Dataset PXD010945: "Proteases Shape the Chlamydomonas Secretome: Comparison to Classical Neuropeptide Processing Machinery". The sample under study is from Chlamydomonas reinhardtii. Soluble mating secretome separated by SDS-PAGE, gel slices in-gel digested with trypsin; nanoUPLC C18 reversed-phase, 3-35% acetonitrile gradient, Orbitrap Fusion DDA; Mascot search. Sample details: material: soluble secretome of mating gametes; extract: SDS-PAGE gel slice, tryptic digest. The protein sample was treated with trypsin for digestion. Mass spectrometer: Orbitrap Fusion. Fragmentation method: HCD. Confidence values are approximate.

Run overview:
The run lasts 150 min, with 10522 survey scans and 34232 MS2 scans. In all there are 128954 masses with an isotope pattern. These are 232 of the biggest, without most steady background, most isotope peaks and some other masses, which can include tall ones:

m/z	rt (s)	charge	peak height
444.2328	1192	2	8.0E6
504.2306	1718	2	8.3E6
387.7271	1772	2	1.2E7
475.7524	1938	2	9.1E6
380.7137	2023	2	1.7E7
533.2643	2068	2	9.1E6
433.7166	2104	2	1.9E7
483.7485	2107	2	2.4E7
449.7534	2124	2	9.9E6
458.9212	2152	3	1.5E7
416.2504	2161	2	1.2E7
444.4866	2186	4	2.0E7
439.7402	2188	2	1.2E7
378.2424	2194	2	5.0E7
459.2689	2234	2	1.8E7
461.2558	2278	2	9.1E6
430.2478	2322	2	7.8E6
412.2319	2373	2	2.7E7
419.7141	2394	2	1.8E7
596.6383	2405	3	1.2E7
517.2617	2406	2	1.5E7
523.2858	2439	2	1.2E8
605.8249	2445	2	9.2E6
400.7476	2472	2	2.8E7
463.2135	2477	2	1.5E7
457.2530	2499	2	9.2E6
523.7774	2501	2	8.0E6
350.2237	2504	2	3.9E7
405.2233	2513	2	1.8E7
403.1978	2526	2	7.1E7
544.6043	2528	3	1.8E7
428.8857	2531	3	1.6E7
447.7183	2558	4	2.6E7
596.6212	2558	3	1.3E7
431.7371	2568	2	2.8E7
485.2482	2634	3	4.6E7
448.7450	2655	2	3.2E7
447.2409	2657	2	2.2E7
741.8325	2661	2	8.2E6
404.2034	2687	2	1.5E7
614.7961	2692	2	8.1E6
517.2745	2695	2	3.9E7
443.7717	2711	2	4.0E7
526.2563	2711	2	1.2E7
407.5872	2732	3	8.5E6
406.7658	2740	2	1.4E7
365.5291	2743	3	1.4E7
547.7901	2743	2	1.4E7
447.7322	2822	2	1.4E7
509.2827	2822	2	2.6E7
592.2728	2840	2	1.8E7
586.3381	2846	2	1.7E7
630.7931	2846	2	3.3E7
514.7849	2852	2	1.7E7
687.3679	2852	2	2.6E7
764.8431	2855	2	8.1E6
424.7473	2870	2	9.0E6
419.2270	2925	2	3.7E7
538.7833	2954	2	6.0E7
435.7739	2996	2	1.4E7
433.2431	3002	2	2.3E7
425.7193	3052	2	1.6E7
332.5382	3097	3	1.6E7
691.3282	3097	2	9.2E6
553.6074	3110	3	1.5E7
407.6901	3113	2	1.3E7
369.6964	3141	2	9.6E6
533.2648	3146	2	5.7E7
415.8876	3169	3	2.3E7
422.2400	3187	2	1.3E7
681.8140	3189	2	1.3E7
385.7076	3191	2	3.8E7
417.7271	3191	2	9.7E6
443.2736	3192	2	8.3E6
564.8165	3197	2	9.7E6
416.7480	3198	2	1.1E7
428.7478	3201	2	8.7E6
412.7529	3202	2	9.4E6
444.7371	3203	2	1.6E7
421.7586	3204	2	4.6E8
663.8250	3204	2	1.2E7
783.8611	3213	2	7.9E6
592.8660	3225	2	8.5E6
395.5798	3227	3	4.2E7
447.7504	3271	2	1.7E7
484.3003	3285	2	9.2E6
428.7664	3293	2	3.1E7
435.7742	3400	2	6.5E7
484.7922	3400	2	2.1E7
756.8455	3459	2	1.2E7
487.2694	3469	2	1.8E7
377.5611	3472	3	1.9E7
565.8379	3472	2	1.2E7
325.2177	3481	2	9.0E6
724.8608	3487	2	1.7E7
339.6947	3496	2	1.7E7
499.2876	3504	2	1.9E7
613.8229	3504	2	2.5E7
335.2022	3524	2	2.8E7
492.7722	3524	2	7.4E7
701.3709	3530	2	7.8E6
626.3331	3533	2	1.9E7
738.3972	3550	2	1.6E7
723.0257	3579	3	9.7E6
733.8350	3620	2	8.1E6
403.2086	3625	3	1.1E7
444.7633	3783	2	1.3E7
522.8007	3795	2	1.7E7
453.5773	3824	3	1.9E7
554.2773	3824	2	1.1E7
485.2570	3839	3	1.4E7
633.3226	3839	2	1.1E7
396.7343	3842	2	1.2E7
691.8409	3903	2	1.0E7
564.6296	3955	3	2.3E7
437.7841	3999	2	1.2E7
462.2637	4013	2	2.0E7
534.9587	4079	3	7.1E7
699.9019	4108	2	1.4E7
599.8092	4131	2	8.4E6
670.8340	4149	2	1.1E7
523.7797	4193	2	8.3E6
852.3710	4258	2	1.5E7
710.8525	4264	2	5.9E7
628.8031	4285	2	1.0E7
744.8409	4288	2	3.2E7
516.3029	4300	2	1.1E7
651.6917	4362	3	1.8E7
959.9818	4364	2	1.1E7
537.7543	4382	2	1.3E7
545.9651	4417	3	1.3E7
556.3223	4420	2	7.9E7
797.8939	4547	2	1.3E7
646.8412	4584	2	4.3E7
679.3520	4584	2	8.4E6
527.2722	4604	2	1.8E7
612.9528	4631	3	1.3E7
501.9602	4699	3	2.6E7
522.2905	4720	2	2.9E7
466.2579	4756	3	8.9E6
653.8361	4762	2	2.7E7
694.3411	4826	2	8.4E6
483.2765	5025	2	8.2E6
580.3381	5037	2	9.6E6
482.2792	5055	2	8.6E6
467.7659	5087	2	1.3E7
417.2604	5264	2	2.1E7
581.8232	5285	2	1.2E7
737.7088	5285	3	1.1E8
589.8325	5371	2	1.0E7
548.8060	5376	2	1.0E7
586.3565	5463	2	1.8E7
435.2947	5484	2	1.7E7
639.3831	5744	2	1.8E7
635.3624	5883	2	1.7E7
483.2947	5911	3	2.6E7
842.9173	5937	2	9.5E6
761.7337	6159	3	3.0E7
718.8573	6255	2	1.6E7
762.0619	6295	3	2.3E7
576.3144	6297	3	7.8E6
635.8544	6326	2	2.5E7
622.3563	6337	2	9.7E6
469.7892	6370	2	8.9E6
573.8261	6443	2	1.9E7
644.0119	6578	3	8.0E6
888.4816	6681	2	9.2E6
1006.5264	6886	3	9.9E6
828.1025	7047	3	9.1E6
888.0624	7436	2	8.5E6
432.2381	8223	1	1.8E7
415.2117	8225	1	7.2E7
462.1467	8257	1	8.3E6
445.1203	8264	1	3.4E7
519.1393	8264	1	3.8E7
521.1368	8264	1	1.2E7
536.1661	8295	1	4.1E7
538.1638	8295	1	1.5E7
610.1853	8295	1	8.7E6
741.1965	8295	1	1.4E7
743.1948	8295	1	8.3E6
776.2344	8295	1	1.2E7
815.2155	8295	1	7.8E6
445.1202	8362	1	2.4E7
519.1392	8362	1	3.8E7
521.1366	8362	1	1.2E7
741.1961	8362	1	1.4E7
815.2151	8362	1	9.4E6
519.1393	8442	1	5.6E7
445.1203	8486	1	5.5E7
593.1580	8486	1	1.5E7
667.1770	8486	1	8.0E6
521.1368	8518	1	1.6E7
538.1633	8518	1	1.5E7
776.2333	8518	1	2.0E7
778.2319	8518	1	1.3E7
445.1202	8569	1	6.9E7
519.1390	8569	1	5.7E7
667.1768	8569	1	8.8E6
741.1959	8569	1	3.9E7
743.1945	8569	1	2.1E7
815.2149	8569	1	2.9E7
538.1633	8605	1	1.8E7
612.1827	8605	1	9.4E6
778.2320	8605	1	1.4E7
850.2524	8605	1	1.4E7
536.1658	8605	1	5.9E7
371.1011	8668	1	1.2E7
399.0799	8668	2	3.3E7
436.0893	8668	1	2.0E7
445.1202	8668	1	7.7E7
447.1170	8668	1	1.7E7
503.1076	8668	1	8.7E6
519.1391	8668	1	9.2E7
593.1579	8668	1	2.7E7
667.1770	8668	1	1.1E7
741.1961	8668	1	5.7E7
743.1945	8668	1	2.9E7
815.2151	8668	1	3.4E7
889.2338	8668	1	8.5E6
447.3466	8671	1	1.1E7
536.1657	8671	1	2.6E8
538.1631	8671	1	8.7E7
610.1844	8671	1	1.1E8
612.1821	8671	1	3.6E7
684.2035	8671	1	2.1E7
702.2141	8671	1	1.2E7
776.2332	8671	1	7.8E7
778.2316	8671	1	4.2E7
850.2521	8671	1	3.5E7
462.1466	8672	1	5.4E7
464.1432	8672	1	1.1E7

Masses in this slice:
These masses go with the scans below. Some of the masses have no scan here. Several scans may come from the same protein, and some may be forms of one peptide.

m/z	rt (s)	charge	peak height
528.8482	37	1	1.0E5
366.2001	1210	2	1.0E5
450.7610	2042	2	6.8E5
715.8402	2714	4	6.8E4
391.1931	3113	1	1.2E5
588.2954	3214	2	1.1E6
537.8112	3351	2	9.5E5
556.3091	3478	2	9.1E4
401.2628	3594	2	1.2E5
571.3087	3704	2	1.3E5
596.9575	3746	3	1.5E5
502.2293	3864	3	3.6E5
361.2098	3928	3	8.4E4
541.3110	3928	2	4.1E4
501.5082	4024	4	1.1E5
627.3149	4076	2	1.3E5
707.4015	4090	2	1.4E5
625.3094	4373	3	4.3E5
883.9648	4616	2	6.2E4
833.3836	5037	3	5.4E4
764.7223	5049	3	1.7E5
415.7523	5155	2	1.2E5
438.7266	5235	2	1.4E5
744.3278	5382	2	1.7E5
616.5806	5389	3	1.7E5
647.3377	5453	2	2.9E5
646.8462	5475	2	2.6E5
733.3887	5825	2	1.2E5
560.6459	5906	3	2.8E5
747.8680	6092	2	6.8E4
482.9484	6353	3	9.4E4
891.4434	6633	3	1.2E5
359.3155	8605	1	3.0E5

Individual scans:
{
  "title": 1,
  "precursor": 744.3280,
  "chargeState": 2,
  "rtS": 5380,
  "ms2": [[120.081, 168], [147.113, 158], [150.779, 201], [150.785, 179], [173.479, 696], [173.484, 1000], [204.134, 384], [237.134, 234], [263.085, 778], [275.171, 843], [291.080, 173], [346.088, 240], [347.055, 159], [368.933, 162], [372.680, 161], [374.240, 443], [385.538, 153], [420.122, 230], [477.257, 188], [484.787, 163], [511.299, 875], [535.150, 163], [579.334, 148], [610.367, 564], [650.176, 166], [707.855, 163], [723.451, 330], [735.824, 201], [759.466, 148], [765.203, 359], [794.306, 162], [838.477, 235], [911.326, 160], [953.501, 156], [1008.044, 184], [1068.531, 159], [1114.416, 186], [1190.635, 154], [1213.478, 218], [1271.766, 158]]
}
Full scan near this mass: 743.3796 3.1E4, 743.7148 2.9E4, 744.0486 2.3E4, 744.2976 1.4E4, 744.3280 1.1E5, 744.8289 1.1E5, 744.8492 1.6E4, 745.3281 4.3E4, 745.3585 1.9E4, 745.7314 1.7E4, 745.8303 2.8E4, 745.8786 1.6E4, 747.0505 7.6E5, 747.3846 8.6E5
Peptide call: C(pyrocam)FEDDDIVHVAGK (moderate, 75%)
Fragment assignments: immonium F at 120.08 | y1 at 147.11 | y2 at 204.13 | int. VH at 237.13 | a2 at 263.09 | y3 at 275.17 | b2 at 291.08 | int. DDD at 346.09 | y4 at 374.24 | b3 at 420.12 | y9++ at 477.26 | y5 at 511.30 | b4 at 535.15 | y6 at 610.37 | b5 at 650.18 | y7 at 723.45 | b6 at 765.20 | y8 at 838.48 | y9 at 953.50 | y10 at 1068.53 | b9 at 1114.42 | b10 at 1213.48

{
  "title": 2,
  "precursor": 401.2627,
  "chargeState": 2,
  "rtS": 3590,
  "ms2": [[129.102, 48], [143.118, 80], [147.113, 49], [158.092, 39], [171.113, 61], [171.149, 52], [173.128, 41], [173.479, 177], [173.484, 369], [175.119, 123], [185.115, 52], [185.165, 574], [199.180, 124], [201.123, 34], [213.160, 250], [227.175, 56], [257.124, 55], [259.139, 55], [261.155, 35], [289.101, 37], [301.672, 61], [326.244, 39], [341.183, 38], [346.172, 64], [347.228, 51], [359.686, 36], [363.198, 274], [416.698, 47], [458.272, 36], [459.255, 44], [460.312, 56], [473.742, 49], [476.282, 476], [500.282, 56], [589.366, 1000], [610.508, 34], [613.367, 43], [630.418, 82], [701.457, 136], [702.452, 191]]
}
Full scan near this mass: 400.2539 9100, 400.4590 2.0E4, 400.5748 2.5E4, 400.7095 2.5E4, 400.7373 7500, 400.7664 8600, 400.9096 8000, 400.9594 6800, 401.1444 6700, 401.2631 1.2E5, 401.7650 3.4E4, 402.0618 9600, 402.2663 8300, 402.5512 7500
Peptide call: VLILSTR (very strong, 99%)
Fragment assignments: y1-NH3 at 158.09 | int. LS-CO at 173.13 | y1 at 175.12 | a2 at 185.17 | int. LI-CO at 199.18 | int. LS at 201.12 | b2 at 213.16 | int. LI at 227.18 | y2-NH3 at 259.14 | b3 at 326.24 | y3-NH3 at 346.17 | y3 at 363.20 | y4-H2O at 458.27 | y4-NH3 at 459.26 | y4 at 476.28 | y5 at 589.37 | y6 at 702.45

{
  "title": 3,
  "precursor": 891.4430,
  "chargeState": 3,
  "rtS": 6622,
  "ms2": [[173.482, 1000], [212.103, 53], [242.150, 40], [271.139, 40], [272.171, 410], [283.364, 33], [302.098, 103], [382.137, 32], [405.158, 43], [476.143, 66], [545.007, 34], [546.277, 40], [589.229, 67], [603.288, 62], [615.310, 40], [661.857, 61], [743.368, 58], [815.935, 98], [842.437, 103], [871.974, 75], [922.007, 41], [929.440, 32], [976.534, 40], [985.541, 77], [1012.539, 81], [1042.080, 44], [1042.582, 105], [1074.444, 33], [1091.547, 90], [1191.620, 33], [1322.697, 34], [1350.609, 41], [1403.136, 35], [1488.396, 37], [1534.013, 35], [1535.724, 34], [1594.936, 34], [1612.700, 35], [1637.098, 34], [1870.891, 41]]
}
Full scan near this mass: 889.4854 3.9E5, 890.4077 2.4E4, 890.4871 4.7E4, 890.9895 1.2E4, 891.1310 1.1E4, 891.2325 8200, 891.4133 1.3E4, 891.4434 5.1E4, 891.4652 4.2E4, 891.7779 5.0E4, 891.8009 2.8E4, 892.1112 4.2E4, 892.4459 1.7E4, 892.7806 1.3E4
Peptide call: AQAANFPFC(cam)TIEPNVGIVQVEDPR (strong, 90%)
Fragment assignments: b3 at 271.14 | y2 at 272.17 | int. PFC(cam) at 405.16 | b6 at 603.29 | y5 at 615.31 | y12++ at 661.86 | y6 at 743.37 | y7 at 842.44 | y9 at 1012.54 | y12 at 1322.70 | b12 at 1350.61

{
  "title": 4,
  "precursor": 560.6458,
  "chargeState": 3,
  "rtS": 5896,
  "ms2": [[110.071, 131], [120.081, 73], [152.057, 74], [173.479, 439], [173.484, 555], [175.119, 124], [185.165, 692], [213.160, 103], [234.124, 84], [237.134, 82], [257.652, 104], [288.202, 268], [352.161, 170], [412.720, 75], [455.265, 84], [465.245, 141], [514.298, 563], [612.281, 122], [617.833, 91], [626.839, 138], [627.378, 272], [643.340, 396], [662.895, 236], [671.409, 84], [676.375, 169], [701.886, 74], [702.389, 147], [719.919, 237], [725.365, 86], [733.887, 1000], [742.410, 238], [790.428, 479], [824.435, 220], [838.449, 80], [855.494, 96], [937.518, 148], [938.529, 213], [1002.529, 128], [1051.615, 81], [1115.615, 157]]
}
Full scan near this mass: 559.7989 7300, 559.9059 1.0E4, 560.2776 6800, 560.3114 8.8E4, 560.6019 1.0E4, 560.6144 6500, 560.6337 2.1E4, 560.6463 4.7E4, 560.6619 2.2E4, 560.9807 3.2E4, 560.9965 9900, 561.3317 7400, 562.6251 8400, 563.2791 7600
Peptide call: unassigned
Some peaks fit a peptide that may have been co-isolated: VLDVHLM(ox)IVEPELR, charge 3, m/z 560.31; its peaks: y1 at 175.12 | b2 at 213.16 | y2 at 288.20 | y4 at 514.30 | y5 at 643.34 | y6 at 742.41 | b7 at 824.44 | y7 at 855.49 | b8 at 937.52 | y8 at 1002.53 | y9 at 1115.62

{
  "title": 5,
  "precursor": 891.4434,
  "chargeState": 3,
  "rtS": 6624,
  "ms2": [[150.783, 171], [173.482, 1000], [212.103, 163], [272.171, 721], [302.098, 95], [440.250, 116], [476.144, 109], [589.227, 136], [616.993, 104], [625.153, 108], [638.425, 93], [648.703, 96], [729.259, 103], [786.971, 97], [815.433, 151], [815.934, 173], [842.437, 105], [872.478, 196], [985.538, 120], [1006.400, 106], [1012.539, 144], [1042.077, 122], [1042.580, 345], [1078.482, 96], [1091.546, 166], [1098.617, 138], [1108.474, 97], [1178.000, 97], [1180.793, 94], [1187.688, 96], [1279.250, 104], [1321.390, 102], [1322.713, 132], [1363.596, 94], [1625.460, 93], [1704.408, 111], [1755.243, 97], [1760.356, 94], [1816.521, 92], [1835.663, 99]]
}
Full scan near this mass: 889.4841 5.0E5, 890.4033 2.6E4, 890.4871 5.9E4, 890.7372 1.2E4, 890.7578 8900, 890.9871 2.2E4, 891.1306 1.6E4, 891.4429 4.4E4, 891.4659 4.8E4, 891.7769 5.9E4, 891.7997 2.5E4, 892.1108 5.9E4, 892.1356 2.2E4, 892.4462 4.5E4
Same precursor as scan 3 and at about the same time. Recurring here: that scan's y2, y7, y9 and y12.
Peptide call: AQAANFPFC(cam)TIEPNVGIVQVEDPR (weak, 60%)
Fragment assignments: y2 at 272.17 | y7 at 842.44 | y9 at 1012.54 | b10 at 1108.47 | y12 at 1322.71

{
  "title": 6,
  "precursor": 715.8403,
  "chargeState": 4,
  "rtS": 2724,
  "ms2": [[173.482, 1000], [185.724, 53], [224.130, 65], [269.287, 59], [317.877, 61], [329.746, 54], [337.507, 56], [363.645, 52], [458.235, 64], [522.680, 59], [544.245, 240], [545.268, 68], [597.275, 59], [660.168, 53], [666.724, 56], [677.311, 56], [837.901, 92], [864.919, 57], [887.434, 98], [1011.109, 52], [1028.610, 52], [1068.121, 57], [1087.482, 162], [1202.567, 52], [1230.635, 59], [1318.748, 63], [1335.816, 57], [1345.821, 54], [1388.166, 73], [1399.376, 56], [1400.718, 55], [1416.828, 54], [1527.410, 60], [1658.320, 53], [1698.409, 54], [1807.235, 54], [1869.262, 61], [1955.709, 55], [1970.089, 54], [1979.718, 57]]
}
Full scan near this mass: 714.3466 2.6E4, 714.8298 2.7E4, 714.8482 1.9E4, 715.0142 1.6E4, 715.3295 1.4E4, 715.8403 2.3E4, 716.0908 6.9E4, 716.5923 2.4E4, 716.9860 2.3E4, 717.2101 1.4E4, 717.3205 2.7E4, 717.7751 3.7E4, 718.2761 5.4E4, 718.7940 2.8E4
Peptide call: KKEEATGSAAATEGASNAVPADC(cam)VSPEGR (weak, 60%)
Fragment assignments: y4 at 458.24 | y10++ at 544.25 | y5 at 545.27 | y13-H2O++ at 677.31 | b18++ at 837.90 | b19++ at 887.43 | y10 at 1087.48

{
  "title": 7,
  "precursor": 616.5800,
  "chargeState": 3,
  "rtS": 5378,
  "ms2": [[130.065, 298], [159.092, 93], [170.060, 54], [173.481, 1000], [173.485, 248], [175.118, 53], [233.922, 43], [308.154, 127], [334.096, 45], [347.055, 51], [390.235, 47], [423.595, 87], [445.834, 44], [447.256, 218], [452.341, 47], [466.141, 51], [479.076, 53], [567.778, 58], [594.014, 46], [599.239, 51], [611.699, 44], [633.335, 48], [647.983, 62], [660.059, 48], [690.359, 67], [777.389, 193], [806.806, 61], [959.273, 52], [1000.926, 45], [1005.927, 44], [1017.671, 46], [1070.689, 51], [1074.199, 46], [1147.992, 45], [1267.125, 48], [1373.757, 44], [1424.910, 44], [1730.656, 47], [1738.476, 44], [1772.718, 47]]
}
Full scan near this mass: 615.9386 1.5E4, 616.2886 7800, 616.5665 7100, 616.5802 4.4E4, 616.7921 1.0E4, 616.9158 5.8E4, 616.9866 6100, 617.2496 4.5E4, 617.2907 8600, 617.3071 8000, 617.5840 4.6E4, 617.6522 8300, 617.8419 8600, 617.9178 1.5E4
Peptide call: unknown

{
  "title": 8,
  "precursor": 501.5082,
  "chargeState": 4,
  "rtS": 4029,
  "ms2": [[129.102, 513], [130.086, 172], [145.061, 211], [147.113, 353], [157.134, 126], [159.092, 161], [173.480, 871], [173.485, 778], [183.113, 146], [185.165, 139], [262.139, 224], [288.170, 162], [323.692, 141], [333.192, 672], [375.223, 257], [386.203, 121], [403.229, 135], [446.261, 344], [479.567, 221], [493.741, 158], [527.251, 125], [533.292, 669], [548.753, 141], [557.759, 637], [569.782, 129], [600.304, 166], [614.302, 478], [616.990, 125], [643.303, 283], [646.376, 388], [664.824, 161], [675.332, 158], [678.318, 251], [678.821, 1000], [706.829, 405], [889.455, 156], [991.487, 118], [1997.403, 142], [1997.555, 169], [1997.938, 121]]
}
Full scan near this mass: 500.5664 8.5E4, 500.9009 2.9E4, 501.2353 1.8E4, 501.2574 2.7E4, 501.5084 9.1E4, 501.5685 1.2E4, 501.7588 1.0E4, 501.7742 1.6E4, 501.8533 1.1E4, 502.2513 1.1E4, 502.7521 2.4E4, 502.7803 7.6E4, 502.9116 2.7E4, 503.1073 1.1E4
Peptide call: KAADQAERDELELSALDK picked at isotope +1 (very strong, 99%)
Fragment assignments: y1-H2O at 129.10 | y1-NH3 at 130.09 | y1 at 147.11 | b2-NH3 at 183.11 | y2 at 262.14 | y6++ at 323.69 | y3 at 375.22 | b4 at 386.20 | y4 at 446.26 | y5 at 533.29 | b10-H2O++ at 548.75 | b10++ at 557.76 | b11++ at 614.30 | y6 at 646.38 | b12++ at 678.82

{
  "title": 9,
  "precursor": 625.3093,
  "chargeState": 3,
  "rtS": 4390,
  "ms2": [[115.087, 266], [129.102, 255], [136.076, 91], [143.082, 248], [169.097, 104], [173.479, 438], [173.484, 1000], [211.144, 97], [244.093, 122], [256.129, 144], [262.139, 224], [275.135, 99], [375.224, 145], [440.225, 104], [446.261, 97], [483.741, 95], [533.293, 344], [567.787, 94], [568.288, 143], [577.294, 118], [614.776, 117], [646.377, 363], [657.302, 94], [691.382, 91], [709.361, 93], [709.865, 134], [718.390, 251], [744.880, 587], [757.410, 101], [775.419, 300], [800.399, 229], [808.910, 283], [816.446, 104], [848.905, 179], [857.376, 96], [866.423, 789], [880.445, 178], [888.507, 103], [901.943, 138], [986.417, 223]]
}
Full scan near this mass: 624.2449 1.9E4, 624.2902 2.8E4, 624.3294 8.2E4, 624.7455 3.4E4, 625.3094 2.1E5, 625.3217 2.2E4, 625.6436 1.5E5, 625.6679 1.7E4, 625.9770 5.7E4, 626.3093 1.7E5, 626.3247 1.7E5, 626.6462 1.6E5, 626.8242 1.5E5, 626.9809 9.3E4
Peptide call: AADQAERDELELSALDK (very strong, 99%)
Fragment assignments: a2 at 115.09 | y1-H2O at 129.10 | b2 at 143.08 | int. DQ at 244.09 | y2 at 262.14 | y3 at 375.22 | y4 at 446.26 | y5 at 533.29 | b11++ at 614.78 | y6 at 646.38 | y12++ at 709.36 | y12++ M+1 at 709.87 | y13++ at 744.88 | y7-H2O at 757.41 | y7 at 775.42 | y14-NH3++ at 800.40 | y14++ at 808.91 | b8 at 857.38 | y15++ at 866.42 | y8 at 888.51 | y16++ at 901.94 | b9 at 986.42

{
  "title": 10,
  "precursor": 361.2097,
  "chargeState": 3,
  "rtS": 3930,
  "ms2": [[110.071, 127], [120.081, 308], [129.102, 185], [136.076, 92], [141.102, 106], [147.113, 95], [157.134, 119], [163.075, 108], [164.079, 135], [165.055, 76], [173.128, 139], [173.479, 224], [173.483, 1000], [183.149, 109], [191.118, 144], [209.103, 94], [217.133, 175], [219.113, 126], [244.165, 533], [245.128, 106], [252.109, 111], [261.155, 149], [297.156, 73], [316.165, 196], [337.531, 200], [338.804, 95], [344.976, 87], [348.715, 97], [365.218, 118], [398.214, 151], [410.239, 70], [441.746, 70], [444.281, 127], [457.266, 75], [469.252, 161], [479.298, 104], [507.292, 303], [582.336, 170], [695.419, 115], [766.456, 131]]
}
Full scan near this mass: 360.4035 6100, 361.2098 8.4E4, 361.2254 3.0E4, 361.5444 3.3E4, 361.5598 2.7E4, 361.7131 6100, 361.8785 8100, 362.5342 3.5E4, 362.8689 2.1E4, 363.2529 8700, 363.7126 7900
Peptide call: APFALLAHNK (very strong, 99%)
Fragment assignments: immonium H at 110.07 | immonium F at 120.08 | y1-H2O at 129.10 | a2 at 141.10 | y1 at 147.11 | y2 at 261.16 | b3 at 316.17 | y9+++ at 337.53 | y3 at 398.21 | y8++ at 457.27 | y4 at 469.25 | y5 at 582.34 | y6 at 695.42 | y7 at 766.46

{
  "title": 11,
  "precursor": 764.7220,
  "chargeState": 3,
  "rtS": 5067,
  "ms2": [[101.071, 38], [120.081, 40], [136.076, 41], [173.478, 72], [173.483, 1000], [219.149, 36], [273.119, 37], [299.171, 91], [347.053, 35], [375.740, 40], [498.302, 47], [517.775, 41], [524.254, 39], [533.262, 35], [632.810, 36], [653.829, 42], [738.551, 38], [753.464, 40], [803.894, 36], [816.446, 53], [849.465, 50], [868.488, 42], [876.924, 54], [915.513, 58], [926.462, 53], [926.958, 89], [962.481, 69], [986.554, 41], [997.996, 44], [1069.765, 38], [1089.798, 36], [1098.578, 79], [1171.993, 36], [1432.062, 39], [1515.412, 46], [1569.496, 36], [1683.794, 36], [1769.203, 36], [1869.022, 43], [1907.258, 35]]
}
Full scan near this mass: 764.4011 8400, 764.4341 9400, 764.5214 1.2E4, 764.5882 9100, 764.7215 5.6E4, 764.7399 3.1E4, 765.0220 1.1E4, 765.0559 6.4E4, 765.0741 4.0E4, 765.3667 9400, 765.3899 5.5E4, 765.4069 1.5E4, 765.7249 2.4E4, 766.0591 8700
Peptide call: IGQAAVFSQYETEDGVVHTIK (strong, 90%)
Fragment assignments: immonium Q at 101.07 | immonium F at 120.08 | immonium Y at 136.08 | b3 at 299.17 | y4 at 498.30 | y7 at 753.46 | y8 at 868.49 | y15++ at 876.92 | y16++ at 926.46 | y16++ M+1 at 926.96 | y10 at 1098.58
Looks chimeric with: IM(ox)IHQPLGGASGQAVDIEIQAK, charge 3, m/z 764.74; its peaks: y7 at 816.45 | b7 at 849.47 | y8 at 915.51 | y9 at 986.55

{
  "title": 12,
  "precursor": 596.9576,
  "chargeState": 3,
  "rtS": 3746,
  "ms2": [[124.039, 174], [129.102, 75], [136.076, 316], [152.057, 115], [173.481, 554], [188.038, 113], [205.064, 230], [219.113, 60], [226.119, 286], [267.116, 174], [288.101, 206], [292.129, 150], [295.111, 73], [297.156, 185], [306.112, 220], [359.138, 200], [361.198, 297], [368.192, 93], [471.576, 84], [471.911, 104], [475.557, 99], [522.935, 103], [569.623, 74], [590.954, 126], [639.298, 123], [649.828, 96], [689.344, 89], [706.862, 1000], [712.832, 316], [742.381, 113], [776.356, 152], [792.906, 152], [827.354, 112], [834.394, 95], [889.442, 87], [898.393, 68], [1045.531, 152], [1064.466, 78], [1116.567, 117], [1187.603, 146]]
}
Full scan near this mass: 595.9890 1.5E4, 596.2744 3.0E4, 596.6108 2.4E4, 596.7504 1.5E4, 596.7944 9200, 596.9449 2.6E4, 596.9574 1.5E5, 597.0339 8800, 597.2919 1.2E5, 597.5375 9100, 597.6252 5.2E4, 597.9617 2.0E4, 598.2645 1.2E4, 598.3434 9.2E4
Peptide call: GM(ox)TAPQAAGVIHTDFEK (very strong, 99%)
Fragment assignments: y1-H2O at 129.10 | b2 at 205.06 | int. PQ at 226.12 | b3-H2O at 288.10 | int. APQ at 297.16 | b3 at 306.11 | b4-H2O at 359.14 | int. APQA at 368.19 | precursor-H2O+++ at 590.95 | y5 at 639.30 | y12-NH3++ at 649.83 | y13++ at 706.86 | y14++ at 742.38 | y6 at 776.36 | y15++ at 792.91 | y7 at 889.44 | y9 at 1045.53 | y10 at 1116.57 | y11 at 1187.60

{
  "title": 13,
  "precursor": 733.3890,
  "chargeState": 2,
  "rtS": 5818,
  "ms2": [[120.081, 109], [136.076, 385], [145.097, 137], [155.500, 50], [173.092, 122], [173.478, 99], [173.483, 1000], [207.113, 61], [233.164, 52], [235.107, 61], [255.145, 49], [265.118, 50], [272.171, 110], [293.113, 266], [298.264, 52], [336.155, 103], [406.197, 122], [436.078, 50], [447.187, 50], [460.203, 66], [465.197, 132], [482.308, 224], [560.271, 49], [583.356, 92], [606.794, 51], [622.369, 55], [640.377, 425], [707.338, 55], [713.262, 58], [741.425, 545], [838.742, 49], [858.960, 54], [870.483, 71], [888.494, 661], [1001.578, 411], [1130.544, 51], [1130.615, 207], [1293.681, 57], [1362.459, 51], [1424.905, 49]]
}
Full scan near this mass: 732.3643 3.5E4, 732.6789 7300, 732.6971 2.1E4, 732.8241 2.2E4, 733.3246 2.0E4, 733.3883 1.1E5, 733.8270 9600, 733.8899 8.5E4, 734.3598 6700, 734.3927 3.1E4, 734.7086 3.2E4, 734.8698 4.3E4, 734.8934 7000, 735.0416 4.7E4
Peptide call: TAYELFTGTPLPR (very strong, 99%)
Fragment assignments: immonium F at 120.08 | immonium Y at 136.08 | a2 at 145.10 | b2 at 173.09 | int. AY-CO at 207.11 | int. AY at 235.11 | y2-NH3 at 255.15 | int. YE-CO at 265.12 | y2 at 272.17 | int. YE at 293.11 | b3 at 336.16 | int. YEL at 406.20 | b4-H2O at 447.19 | b4 at 465.20 | y4 at 482.31 | b5-H2O at 560.27 | y5 at 583.36 | y6-H2O at 622.37 | y6 at 640.38 | b6-H2O at 707.34 | y7 at 741.43 | y8-H2O at 870.48 | y8 at 888.49 | y9 at 1001.58 | y10 at 1130.62 | y11 at 1293.68

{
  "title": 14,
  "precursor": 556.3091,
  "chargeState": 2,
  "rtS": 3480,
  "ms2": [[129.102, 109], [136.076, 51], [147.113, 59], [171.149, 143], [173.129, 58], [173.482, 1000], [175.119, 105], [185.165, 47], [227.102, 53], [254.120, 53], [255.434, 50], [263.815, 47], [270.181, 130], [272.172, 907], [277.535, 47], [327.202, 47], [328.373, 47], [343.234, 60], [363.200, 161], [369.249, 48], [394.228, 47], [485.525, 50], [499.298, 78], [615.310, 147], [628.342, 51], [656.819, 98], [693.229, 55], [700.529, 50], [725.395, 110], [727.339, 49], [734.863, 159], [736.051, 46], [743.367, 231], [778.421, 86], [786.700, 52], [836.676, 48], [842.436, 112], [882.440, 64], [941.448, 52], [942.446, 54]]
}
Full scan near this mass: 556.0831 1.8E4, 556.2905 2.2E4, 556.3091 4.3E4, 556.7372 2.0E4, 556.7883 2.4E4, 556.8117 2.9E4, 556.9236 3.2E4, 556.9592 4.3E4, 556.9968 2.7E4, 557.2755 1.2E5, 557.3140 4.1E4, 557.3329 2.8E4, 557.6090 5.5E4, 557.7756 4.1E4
Against scan 3, this peptide measures about 1560.70 Da lighter. Shared peaks include scan 3's y2, y5, y6 and y7.
Peptide call: VGIVQVEDPR (very strong, 99%)
Fragment assignments: a2 at 129.10 | y1 at 175.12 | b3 at 270.18 | y2 at 272.17 | int. VQV at 327.20 | b4 at 369.25 | y5 at 615.31 | y6 at 743.37 | y7 at 842.44

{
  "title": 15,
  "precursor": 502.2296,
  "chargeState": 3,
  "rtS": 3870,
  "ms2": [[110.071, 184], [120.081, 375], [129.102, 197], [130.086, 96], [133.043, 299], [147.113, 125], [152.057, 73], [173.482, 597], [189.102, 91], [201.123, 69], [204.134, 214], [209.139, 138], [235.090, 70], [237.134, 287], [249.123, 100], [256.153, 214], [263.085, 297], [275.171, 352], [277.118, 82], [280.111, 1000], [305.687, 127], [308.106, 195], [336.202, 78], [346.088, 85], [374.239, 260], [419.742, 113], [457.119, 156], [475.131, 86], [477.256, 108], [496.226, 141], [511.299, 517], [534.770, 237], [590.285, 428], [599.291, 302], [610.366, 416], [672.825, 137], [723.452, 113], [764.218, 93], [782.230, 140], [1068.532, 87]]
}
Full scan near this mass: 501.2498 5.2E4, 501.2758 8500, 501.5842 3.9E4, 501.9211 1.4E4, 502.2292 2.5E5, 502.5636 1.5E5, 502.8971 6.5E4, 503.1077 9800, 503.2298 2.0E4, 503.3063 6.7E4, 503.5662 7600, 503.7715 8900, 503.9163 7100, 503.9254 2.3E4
Peptide call: C(cam)FEDDDIVHVAGK (very strong, 99%)
Fragment assignments: immonium H at 110.07 | immonium F at 120.08 | y1-H2O at 129.10 | y1-NH3 at 130.09 | a1 at 133.04 | y1 at 147.11 | y2 at 204.13 | int. VH-CO at 209.14 | int. VH at 237.13 | int. FE-CO at 249.12 | y5++ at 256.15 | y3 at 275.17 | int. FE at 277.12 | a2 at 280.11 | y6++ at 305.69 | b2 at 308.11 | int. VHV at 336.20 | int. DDD at 346.09 | y4 at 374.24 | y8++ at 419.74 | int. EDDD at 475.13 | y9++ at 477.26 | precursor-H2O+++ at 496.23 | y5 at 511.30 | y10++ at 534.77 | y11-H2O++ at 590.29 | y11++ at 599.29 | y6 at 610.37 | y12++ at 672.83 | y7 at 723.45 | b6-H2O at 764.22 | b6 at 782.23 | y10 at 1068.53

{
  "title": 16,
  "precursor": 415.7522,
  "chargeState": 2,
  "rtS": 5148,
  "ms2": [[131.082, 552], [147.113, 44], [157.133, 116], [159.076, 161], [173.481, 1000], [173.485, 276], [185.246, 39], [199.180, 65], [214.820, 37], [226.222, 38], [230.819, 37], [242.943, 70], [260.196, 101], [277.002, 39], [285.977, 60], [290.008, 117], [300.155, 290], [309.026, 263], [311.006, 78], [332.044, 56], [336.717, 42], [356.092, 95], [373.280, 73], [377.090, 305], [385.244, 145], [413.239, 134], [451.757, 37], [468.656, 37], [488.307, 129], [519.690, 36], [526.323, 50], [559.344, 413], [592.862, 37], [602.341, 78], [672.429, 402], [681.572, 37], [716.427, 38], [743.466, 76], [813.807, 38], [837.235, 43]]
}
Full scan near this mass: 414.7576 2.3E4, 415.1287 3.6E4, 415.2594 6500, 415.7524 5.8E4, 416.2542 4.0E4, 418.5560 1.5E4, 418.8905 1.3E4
Peptide call: SALADLLK (very strong, 99%)
Fragment assignments: a2 at 131.08 | y1 at 147.11 | b2 at 159.08 | y2 at 260.20 | int. LAD at 300.16 | y6++ at 336.72 | y3 at 373.28 | int. LADL at 413.24 | y4 at 488.31 | y5 at 559.34 | y6 at 672.43 | y7 at 743.47

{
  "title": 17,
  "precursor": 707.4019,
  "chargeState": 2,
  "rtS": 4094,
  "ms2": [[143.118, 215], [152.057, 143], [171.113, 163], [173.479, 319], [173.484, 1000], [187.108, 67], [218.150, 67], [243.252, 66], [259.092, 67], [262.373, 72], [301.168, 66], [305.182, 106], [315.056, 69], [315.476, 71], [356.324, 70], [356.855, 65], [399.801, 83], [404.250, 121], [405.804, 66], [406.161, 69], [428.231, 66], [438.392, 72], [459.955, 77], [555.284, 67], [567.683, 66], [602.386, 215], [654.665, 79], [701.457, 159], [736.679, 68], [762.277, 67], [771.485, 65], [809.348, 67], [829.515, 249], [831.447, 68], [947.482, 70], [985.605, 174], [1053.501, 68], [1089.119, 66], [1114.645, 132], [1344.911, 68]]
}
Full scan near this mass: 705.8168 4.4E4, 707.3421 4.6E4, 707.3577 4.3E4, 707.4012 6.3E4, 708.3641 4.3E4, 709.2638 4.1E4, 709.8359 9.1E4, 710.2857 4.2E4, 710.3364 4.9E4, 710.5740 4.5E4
Peptide call: AVEEGVQVVVVSAK (very strong, 99%)
Fragment assignments: a2 at 143.12 | b2 at 171.11 | y2 at 218.15 | y3 at 305.18 | y4 at 404.25 | y6 at 602.39 | y7 at 701.46 | y8 at 829.52 | y10 at 985.61 | y11 at 1114.65

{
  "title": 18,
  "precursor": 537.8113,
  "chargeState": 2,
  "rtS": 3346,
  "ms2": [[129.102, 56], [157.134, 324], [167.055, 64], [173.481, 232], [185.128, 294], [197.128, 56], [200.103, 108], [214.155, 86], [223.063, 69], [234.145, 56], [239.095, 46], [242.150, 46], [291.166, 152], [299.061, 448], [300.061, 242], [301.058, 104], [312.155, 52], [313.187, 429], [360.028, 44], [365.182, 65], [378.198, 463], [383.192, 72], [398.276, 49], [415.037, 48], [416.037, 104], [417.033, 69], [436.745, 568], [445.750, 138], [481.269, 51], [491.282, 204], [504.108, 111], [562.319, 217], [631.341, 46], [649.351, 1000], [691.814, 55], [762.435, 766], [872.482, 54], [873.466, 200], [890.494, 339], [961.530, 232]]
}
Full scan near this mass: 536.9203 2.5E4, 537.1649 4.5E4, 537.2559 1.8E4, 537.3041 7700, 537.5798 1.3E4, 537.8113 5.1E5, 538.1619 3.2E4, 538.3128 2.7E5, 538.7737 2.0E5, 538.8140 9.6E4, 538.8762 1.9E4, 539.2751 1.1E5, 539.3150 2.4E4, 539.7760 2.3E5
Peptide call: LAQLSAISGSK (very strong, 99%)
Fragment assignments: y1-H2O at 129.10 | a2 at 157.13 | b2 at 185.13 | int. AQ at 200.10 | int. QL-CO at 214.16 | y2 at 234.15 | int. QL at 242.15 | y3 at 291.17 | b3 at 313.19 | y4 at 378.20 | y9-H2O++ at 436.75 | y9++ at 445.75 | y10++ at 481.27 | y5 at 491.28 | y6 at 562.32 | y7-H2O at 631.34 | y7 at 649.35 | y8 at 762.44 | y9-H2O at 872.48 | y9-NH3 at 873.47 | y9 at 890.49 | y10 at 961.53

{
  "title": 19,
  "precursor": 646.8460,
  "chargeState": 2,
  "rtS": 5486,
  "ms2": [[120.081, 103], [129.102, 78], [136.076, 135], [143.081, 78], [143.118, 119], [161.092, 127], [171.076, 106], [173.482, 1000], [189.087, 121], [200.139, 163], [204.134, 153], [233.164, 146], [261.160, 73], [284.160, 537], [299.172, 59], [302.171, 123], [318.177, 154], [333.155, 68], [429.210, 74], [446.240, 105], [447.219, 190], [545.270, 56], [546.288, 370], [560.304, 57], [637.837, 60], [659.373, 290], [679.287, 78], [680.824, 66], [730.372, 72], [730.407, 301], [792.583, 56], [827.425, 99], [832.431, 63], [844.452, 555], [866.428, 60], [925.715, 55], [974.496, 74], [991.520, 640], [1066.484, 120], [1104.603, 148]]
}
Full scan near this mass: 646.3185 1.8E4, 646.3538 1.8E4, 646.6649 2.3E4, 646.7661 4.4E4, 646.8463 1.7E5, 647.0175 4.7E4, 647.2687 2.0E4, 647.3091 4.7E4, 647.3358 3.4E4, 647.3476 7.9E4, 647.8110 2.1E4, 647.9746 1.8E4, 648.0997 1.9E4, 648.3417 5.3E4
Peptide call: STLFNALVENGK (very strong, 99%)
Fragment assignments: immonium F at 120.08 | y1-H2O at 129.10 | a2 at 161.09 | b2-H2O at 171.08 | b2 at 189.09 | y2 at 204.13 | int. LF-CO at 233.16 | int. LF at 261.16 | b3-H2O at 284.16 | int. NAL at 299.17 | b3 at 302.17 | y3 at 318.18 | int. FNA at 333.16 | y4-H2O at 429.21 | int. LFNA at 446.24 | y4 at 447.22 | b5-H2O at 545.27 | y5 at 546.29 | precursor-H2O++ at 637.84 | y6 at 659.37 | b7-NH3 at 730.37 | y7 at 730.41 | y8-NH3 at 827.43 | y8 at 844.45 | y9-NH3 at 974.50 | y9 at 991.52 | y10 at 1104.60

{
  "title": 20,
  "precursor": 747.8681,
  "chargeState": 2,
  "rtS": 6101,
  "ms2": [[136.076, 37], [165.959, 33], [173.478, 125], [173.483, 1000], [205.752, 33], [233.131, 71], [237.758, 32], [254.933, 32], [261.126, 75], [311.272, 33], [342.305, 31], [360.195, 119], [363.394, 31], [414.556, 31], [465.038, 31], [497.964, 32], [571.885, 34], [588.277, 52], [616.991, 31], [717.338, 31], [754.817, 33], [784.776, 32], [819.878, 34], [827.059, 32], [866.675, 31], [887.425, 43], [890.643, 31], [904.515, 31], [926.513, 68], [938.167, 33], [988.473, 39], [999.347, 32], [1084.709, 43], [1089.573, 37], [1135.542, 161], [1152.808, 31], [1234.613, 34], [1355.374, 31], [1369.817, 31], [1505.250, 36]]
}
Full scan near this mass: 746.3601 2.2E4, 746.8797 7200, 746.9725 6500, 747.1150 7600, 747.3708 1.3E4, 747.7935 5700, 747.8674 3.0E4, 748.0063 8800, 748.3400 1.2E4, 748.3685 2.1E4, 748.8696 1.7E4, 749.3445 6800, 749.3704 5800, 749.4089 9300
Peptide call: M(ox)LVFTLADSYYR (strong, 90%)
Fragment assignments: immonium Y at 136.08 | a2 at 233.13 | b2 at 261.13 | b3 at 360.20 | y4 at 588.28 | y7 at 887.43 | y8 at 988.47 | y9 at 1135.54 | y10 at 1234.61

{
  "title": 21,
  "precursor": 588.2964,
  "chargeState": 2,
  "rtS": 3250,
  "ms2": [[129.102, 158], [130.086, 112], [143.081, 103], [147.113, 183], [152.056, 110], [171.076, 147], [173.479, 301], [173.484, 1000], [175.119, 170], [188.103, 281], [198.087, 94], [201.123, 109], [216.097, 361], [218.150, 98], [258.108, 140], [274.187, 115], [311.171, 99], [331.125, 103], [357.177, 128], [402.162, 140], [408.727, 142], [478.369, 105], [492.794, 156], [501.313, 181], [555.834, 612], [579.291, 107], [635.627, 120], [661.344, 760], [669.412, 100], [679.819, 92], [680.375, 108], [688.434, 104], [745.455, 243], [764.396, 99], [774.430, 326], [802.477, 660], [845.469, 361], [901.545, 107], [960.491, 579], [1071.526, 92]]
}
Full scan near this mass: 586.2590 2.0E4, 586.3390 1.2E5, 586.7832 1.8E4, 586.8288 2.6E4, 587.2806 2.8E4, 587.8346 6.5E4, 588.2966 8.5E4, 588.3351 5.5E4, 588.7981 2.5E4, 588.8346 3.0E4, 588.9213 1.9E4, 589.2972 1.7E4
Peptide call: NTDAIC(cam)QVVR (very strong, 99%)
Fragment assignments: y1 at 175.12 | a2 at 188.10 | b2-H2O at 198.09 | b2 at 216.10 | y2 at 274.19 | b3 at 331.13 | b4 at 402.16 | y4 at 501.31 | precursor-H2O++ at 579.29 | y5 at 661.34 | y6 at 774.43 | y7 at 845.47 | y8 at 960.49

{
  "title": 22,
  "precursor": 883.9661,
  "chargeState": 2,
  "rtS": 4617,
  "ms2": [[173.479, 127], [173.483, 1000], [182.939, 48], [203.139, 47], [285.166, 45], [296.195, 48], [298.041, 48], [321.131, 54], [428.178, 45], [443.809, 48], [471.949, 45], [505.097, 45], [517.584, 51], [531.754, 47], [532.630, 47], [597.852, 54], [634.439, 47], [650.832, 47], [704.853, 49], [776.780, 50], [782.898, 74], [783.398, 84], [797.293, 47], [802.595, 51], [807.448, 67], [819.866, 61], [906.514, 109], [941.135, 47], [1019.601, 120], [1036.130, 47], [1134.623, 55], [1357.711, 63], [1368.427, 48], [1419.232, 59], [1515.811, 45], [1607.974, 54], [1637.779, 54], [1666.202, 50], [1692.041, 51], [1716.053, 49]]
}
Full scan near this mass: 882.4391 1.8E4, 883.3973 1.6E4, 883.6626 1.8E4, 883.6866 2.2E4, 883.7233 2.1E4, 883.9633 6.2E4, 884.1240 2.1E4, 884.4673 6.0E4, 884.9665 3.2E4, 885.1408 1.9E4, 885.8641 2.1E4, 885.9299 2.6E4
Peptide call: GARPTQPVVIDNC(cam)GVLA (strong, 90%)
Fragment assignments: y2 at 203.14 | b3 at 285.17 | b13++ at 704.85 | b15++ at 782.90 | b15++ M+1 at 783.40 | b8 at 807.45 | b9 at 906.51 | b10 at 1019.60 | b11 at 1134.62

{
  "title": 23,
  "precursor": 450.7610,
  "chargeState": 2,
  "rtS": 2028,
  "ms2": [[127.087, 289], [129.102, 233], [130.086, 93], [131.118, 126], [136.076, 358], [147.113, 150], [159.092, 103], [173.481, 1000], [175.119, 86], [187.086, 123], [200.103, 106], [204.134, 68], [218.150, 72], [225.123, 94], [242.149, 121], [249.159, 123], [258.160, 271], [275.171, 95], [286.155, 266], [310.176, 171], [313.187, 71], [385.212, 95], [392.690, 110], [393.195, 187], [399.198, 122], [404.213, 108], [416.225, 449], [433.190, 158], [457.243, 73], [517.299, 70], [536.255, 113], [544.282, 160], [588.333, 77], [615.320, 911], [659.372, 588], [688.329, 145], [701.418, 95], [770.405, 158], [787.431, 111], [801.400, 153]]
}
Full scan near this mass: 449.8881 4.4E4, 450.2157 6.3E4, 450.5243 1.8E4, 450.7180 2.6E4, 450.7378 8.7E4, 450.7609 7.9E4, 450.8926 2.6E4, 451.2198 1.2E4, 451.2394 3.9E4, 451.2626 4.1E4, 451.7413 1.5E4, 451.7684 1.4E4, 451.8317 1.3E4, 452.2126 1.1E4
Peptide call: IQAAIEAGK (very strong, 99%)
Fragment assignments: y1-H2O at 129.10 | y1-NH3 at 130.09 | y1 at 147.11 | y2 at 204.13 | b2-NH3 at 225.12 | b2 at 242.15 | y3 at 275.17 | y6-NH3++ at 286.16 | b3 at 313.19 | y8-H2O++ at 385.21 | y4 at 404.21 | y5 at 517.30 | y6 at 588.33 | y7 at 659.37 | y8-NH3 at 770.41 | y8 at 787.43
Looks chimeric with: VWAQPGSR, charge 2, m/z 450.74; its peaks: y1 at 175.12 | y4 at 416.23 | y5 at 544.28 | y6 at 615.32 | y7 at 801.40

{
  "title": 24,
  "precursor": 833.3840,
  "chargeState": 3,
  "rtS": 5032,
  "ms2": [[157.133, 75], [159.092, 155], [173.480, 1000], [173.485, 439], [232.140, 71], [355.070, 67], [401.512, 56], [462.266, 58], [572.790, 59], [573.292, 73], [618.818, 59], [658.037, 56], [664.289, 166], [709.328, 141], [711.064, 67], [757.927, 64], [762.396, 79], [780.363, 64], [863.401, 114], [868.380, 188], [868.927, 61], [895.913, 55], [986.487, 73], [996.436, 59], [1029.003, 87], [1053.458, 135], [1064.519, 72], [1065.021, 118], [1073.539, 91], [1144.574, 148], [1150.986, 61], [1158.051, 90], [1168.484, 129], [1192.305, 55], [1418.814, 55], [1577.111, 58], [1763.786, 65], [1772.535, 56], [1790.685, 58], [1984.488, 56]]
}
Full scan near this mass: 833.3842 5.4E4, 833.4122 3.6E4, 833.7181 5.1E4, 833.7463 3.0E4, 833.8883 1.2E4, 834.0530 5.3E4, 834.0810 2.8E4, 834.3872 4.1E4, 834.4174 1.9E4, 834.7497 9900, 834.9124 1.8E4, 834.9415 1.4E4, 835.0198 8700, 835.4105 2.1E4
Peptide call: AEAAAHGTPGPLAWDGGAGFTSEDGR (strong, 90%)
Fragment assignments: immonium W at 159.09 | y2 at 232.14 | b13++ at 572.79 | b13++ M+1 at 573.29 | y6 at 664.29 | b8 at 709.33 | b17++ at 780.36 | b10 at 863.40 | y8 at 868.38 | y10 at 996.44 | y11 at 1053.46 | b12 at 1073.54 | b13 at 1144.57 | y12 at 1168.48

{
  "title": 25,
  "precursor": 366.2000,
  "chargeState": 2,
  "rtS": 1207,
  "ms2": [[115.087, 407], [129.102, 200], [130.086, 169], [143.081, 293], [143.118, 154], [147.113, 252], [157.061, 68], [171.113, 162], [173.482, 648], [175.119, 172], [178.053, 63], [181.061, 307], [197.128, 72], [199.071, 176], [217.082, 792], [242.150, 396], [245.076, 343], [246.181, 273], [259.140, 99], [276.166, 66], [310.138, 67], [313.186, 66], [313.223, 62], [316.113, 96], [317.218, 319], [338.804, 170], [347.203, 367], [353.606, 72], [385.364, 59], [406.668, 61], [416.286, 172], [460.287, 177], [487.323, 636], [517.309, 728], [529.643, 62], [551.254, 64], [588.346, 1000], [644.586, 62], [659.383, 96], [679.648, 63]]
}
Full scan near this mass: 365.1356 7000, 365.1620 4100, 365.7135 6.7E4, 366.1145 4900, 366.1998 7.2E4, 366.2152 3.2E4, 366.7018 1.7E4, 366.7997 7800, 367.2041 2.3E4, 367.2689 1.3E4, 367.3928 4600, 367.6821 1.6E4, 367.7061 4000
Peptide call: DEAVAVK (very strong, 99%)
Fragment assignments: y1-H2O at 129.10 | y1-NH3 at 130.09 | y1 at 147.11 | a2 at 217.08 | int. AVA at 242.15 | b2 at 245.08 | y2 at 246.18 | b3 at 316.11 | y3 at 317.22 | y4 at 416.29 | y5 at 487.32

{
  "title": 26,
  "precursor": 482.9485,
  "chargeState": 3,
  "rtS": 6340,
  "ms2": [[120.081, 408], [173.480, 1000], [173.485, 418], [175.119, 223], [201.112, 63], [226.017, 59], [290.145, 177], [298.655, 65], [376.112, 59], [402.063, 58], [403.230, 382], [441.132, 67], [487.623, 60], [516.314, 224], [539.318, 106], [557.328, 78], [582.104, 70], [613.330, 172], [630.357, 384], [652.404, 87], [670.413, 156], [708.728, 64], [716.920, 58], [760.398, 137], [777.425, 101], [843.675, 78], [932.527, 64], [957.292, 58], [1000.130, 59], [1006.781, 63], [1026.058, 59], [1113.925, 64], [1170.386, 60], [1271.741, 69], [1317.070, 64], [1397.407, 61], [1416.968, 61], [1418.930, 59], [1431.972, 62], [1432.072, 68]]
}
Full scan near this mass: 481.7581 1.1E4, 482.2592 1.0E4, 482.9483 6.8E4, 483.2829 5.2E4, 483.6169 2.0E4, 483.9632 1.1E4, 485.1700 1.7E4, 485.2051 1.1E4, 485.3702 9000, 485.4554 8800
Peptide call: IKDVTLFNLIDR (very strong, 99%)
Fragment assignments: immonium F at 120.08 | y1 at 175.12 | y2 at 290.15 | y3 at 403.23 | y4 at 516.31 | b5-H2O at 539.32 | b5 at 557.33 | y5-NH3 at 613.33 | y5 at 630.36 | b6-H2O at 652.40 | b6 at 670.41 | y6-NH3 at 760.40 | y6 at 777.43

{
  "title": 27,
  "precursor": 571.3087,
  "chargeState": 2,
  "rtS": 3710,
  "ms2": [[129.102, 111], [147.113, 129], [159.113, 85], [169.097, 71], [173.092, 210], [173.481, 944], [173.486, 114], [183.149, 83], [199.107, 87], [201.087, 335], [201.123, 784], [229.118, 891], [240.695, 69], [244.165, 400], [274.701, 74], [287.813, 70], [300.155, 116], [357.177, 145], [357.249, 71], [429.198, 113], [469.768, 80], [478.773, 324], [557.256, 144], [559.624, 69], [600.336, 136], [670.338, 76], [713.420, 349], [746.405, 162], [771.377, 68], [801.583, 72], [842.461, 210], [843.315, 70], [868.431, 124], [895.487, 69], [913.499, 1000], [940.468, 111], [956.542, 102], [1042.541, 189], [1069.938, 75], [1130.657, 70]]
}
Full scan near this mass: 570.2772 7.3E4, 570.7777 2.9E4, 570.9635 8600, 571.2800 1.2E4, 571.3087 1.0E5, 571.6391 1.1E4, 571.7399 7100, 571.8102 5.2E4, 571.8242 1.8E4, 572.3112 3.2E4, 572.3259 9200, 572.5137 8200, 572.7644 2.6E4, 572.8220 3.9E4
Peptide call: VEAELNELPK (very strong, 99%)
Fragment assignments: y1-H2O at 129.10 | y1 at 147.11 | int. EA-CO at 173.09 | int. EA at 201.09 | a2 at 201.12 | b2 at 229.12 | y2 at 244.17 | b3 at 300.16 | int. ELN at 357.18 | y3 at 357.25 | b4 at 429.20 | y5 at 600.34 | y6 at 713.42 | y7 at 842.46 | y8-H2O at 895.49 | y8 at 913.50 | y9 at 1042.54

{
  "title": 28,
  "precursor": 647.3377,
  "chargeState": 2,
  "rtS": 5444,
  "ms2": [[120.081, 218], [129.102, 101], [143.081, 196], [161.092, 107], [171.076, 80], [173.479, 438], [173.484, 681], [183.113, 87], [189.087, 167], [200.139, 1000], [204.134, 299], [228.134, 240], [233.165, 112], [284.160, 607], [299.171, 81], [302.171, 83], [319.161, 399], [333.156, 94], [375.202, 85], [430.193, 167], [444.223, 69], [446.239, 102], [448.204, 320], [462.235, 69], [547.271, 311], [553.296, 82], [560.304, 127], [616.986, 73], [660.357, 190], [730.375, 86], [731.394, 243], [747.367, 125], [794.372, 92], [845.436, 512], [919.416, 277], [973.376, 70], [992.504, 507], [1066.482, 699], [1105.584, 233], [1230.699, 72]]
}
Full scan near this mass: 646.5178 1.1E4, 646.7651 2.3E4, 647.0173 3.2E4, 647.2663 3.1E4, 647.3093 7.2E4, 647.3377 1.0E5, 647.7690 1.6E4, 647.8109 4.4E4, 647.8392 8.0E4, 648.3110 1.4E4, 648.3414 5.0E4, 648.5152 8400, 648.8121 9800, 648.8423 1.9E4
Compared with scan 19, this peptide measures about 0.98 Da heavier. The peaks in common include that scan's b2, b3 and y2. Moved by the same mass: that scan's y3 to 319.16, y4 to 448.20, y5 to 547.27, y6 to 660.36, y7 to 731.39.
Peptide call: STLFNALVEN(deam)GK (very strong, 99%)
Fragment assignments: immonium F at 120.08 | y1-H2O at 129.10 | a2 at 161.09 | b2-H2O at 171.08 | b2 at 189.09 | y2 at 204.13 | b3-H2O at 284.16 | int. NAL at 299.17 | b3 at 302.17 | y3 at 319.16 | int. FNA at 333.16 | int. LFN at 375.20 | y4-H2O at 430.19 | int. LFNA at 446.24 | y4 at 448.20 | y5 at 547.27 | y10++ at 553.30 | y6 at 660.36 | b7-NH3 at 730.38 | y7 at 731.39 | y8 at 845.44 | y9 at 992.50 | y10 at 1105.58

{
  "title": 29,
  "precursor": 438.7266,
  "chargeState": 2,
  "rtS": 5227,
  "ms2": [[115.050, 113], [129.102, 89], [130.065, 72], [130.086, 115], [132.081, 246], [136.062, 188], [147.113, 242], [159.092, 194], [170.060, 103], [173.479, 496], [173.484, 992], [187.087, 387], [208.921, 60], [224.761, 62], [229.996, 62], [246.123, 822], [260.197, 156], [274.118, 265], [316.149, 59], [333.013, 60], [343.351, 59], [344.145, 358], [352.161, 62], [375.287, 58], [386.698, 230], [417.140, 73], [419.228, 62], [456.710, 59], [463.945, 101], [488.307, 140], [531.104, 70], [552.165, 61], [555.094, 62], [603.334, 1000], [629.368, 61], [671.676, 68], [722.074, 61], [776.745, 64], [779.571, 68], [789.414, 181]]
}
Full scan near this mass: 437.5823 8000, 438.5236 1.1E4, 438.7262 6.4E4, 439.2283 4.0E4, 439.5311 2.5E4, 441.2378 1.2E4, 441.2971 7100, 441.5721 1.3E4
Peptide call: SWDDLLK (very strong, 99%)
Fragment assignments: y1-H2O at 129.10 | y1-NH3 at 130.09 | y1 at 147.11 | immonium W at 159.09 | a2 at 246.12 | y2 at 260.20 | b2 at 274.12 | int. DDL at 344.15 | y6-NH3++ at 386.70 | int. WDD at 417.14 | y4 at 488.31 | y5 at 603.33 | y6 at 789.41

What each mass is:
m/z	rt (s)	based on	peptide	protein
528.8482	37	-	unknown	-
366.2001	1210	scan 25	DEAVAVK	Obg-like ATPase 1 (A0A2K3CYZ7)
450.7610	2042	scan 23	IQAAIEAGK	Obg-like ATPase 1 (A0A2K3CYZ7)
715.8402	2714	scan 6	KKEEATGSAAATEGASNAVPADC(cam)VSPEGR (uncertain)	MEKHLA domain-containing protein (A0A2K3DY23), if the peptide is right
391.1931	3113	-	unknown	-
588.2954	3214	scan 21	NTDAIC(cam)QVVR	Obg-like ATPase 1 (A0A2K3CYZ7)
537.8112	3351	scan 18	LAQLSAISGSK	Obg-like ATPase 1 (A0A2K3CYZ7)
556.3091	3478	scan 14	VGIVQVEDPR	Obg-like ATPase 1 (A0A2K3CYZ7)
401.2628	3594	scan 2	VLILSTR	Brix domain-containing protein (A0A2K3E1Y3)
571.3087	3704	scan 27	VEAELNELPK	Obg-like ATPase 1 (A0A2K3CYZ7)
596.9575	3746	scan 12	GM(ox)TAPQAAGVIHTDFEK	Obg-like ATPase 1 (A0A2K3CYZ7)
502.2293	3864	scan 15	C(cam)FEDDDIVHVAGK	Obg-like ATPase 1 (A0A2K3CYZ7)
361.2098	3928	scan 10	APFALLAHNK	MEKHLA domain-containing protein (A0A2K3DY23)
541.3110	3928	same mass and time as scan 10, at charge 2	APFALLAHNK	MEKHLA domain-containing protein (A0A2K3DY23)
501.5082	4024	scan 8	KAADQAERDELELSALDK picked at isotope +1	Obg-like ATPase 1 (A0A2K3CYZ7)
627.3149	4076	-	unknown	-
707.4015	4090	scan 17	AVEEGVQVVVVSAK	Obg-like ATPase 1 (A0A2K3CYZ7)
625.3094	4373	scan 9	AADQAERDELELSALDK	Obg-like ATPase 1 (A0A2K3CYZ7)
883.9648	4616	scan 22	GARPTQPVVIDNC(cam)GVLA	Peptidyl-prolyl cis-trans isomerase (A8IY43)
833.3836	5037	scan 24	AEAAAHGTPGPLAWDGGAGFTSEDGR	hyd1
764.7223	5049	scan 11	IGQAAVFSQYETEDGVVHTIK	MEKHLA domain-containing protein (A0A2K3DY23)
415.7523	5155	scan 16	SALADLLK	MEKHLA domain-containing protein (A0A2K3DY23)
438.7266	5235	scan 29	SWDDLLK	MEKHLA domain-containing protein (A0A2K3DY23)
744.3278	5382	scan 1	C(pyrocam)FEDDDIVHVAGK (uncertain)	Obg-like ATPase 1 (A0A2K3CYZ7), if the peptide is right
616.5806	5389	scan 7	unknown	-
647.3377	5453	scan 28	STLFNALVEN(deam)GK	Obg-like ATPase 1 (A0A2K3CYZ7)
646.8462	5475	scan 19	STLFNALVENGK	Obg-like ATPase 1 (A0A2K3CYZ7)
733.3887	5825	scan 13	TAYELFTGTPLPR	hyd1
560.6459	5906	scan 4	unknown	-
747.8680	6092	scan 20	M(ox)LVFTLADSYYR	MEKHLA domain-containing protein (A0A2K3DY23)
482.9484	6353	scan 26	IKDVTLFNLIDR	MEKHLA domain-containing protein (A0A2K3DY23)
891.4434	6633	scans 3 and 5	AQAANFPFC(cam)TIEPNVGIVQVEDPR	Obg-like ATPase 1 (A0A2K3CYZ7)
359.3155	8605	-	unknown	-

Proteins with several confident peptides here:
- Scans 3, 8, 9, 12, 14, 15, 17, 18, 19, 21, 23, 25, 27 and 28: 13 peptides of Obg-like ATPase 1 (CHLRE_13g562150v5, A0A2K3CYZ7). These scans cover residues 49-95, 130-152, 186-212, 222-228, 266-289 and 338-354 of its 403 residues. Scans 1 and 5 may belong here too.
- Scans 10, 11, 16, 20, 26 and 29: 6 peptides of MEKHLA domain-containing protein (CHLRE_03g186000v5, A0A2K3DY23). These scans cover residues 53-60, 90-101, 123-132, 156-162, 209-220 and 225-245 of its 336 residues. Scan 6 may belong here too.
- Scans 13 and 24: 2 peptides of Fe-hydrogenase (hyd1, Q9FYU1). These scans cover residues 303-315 and 354-379 of its 497 residues.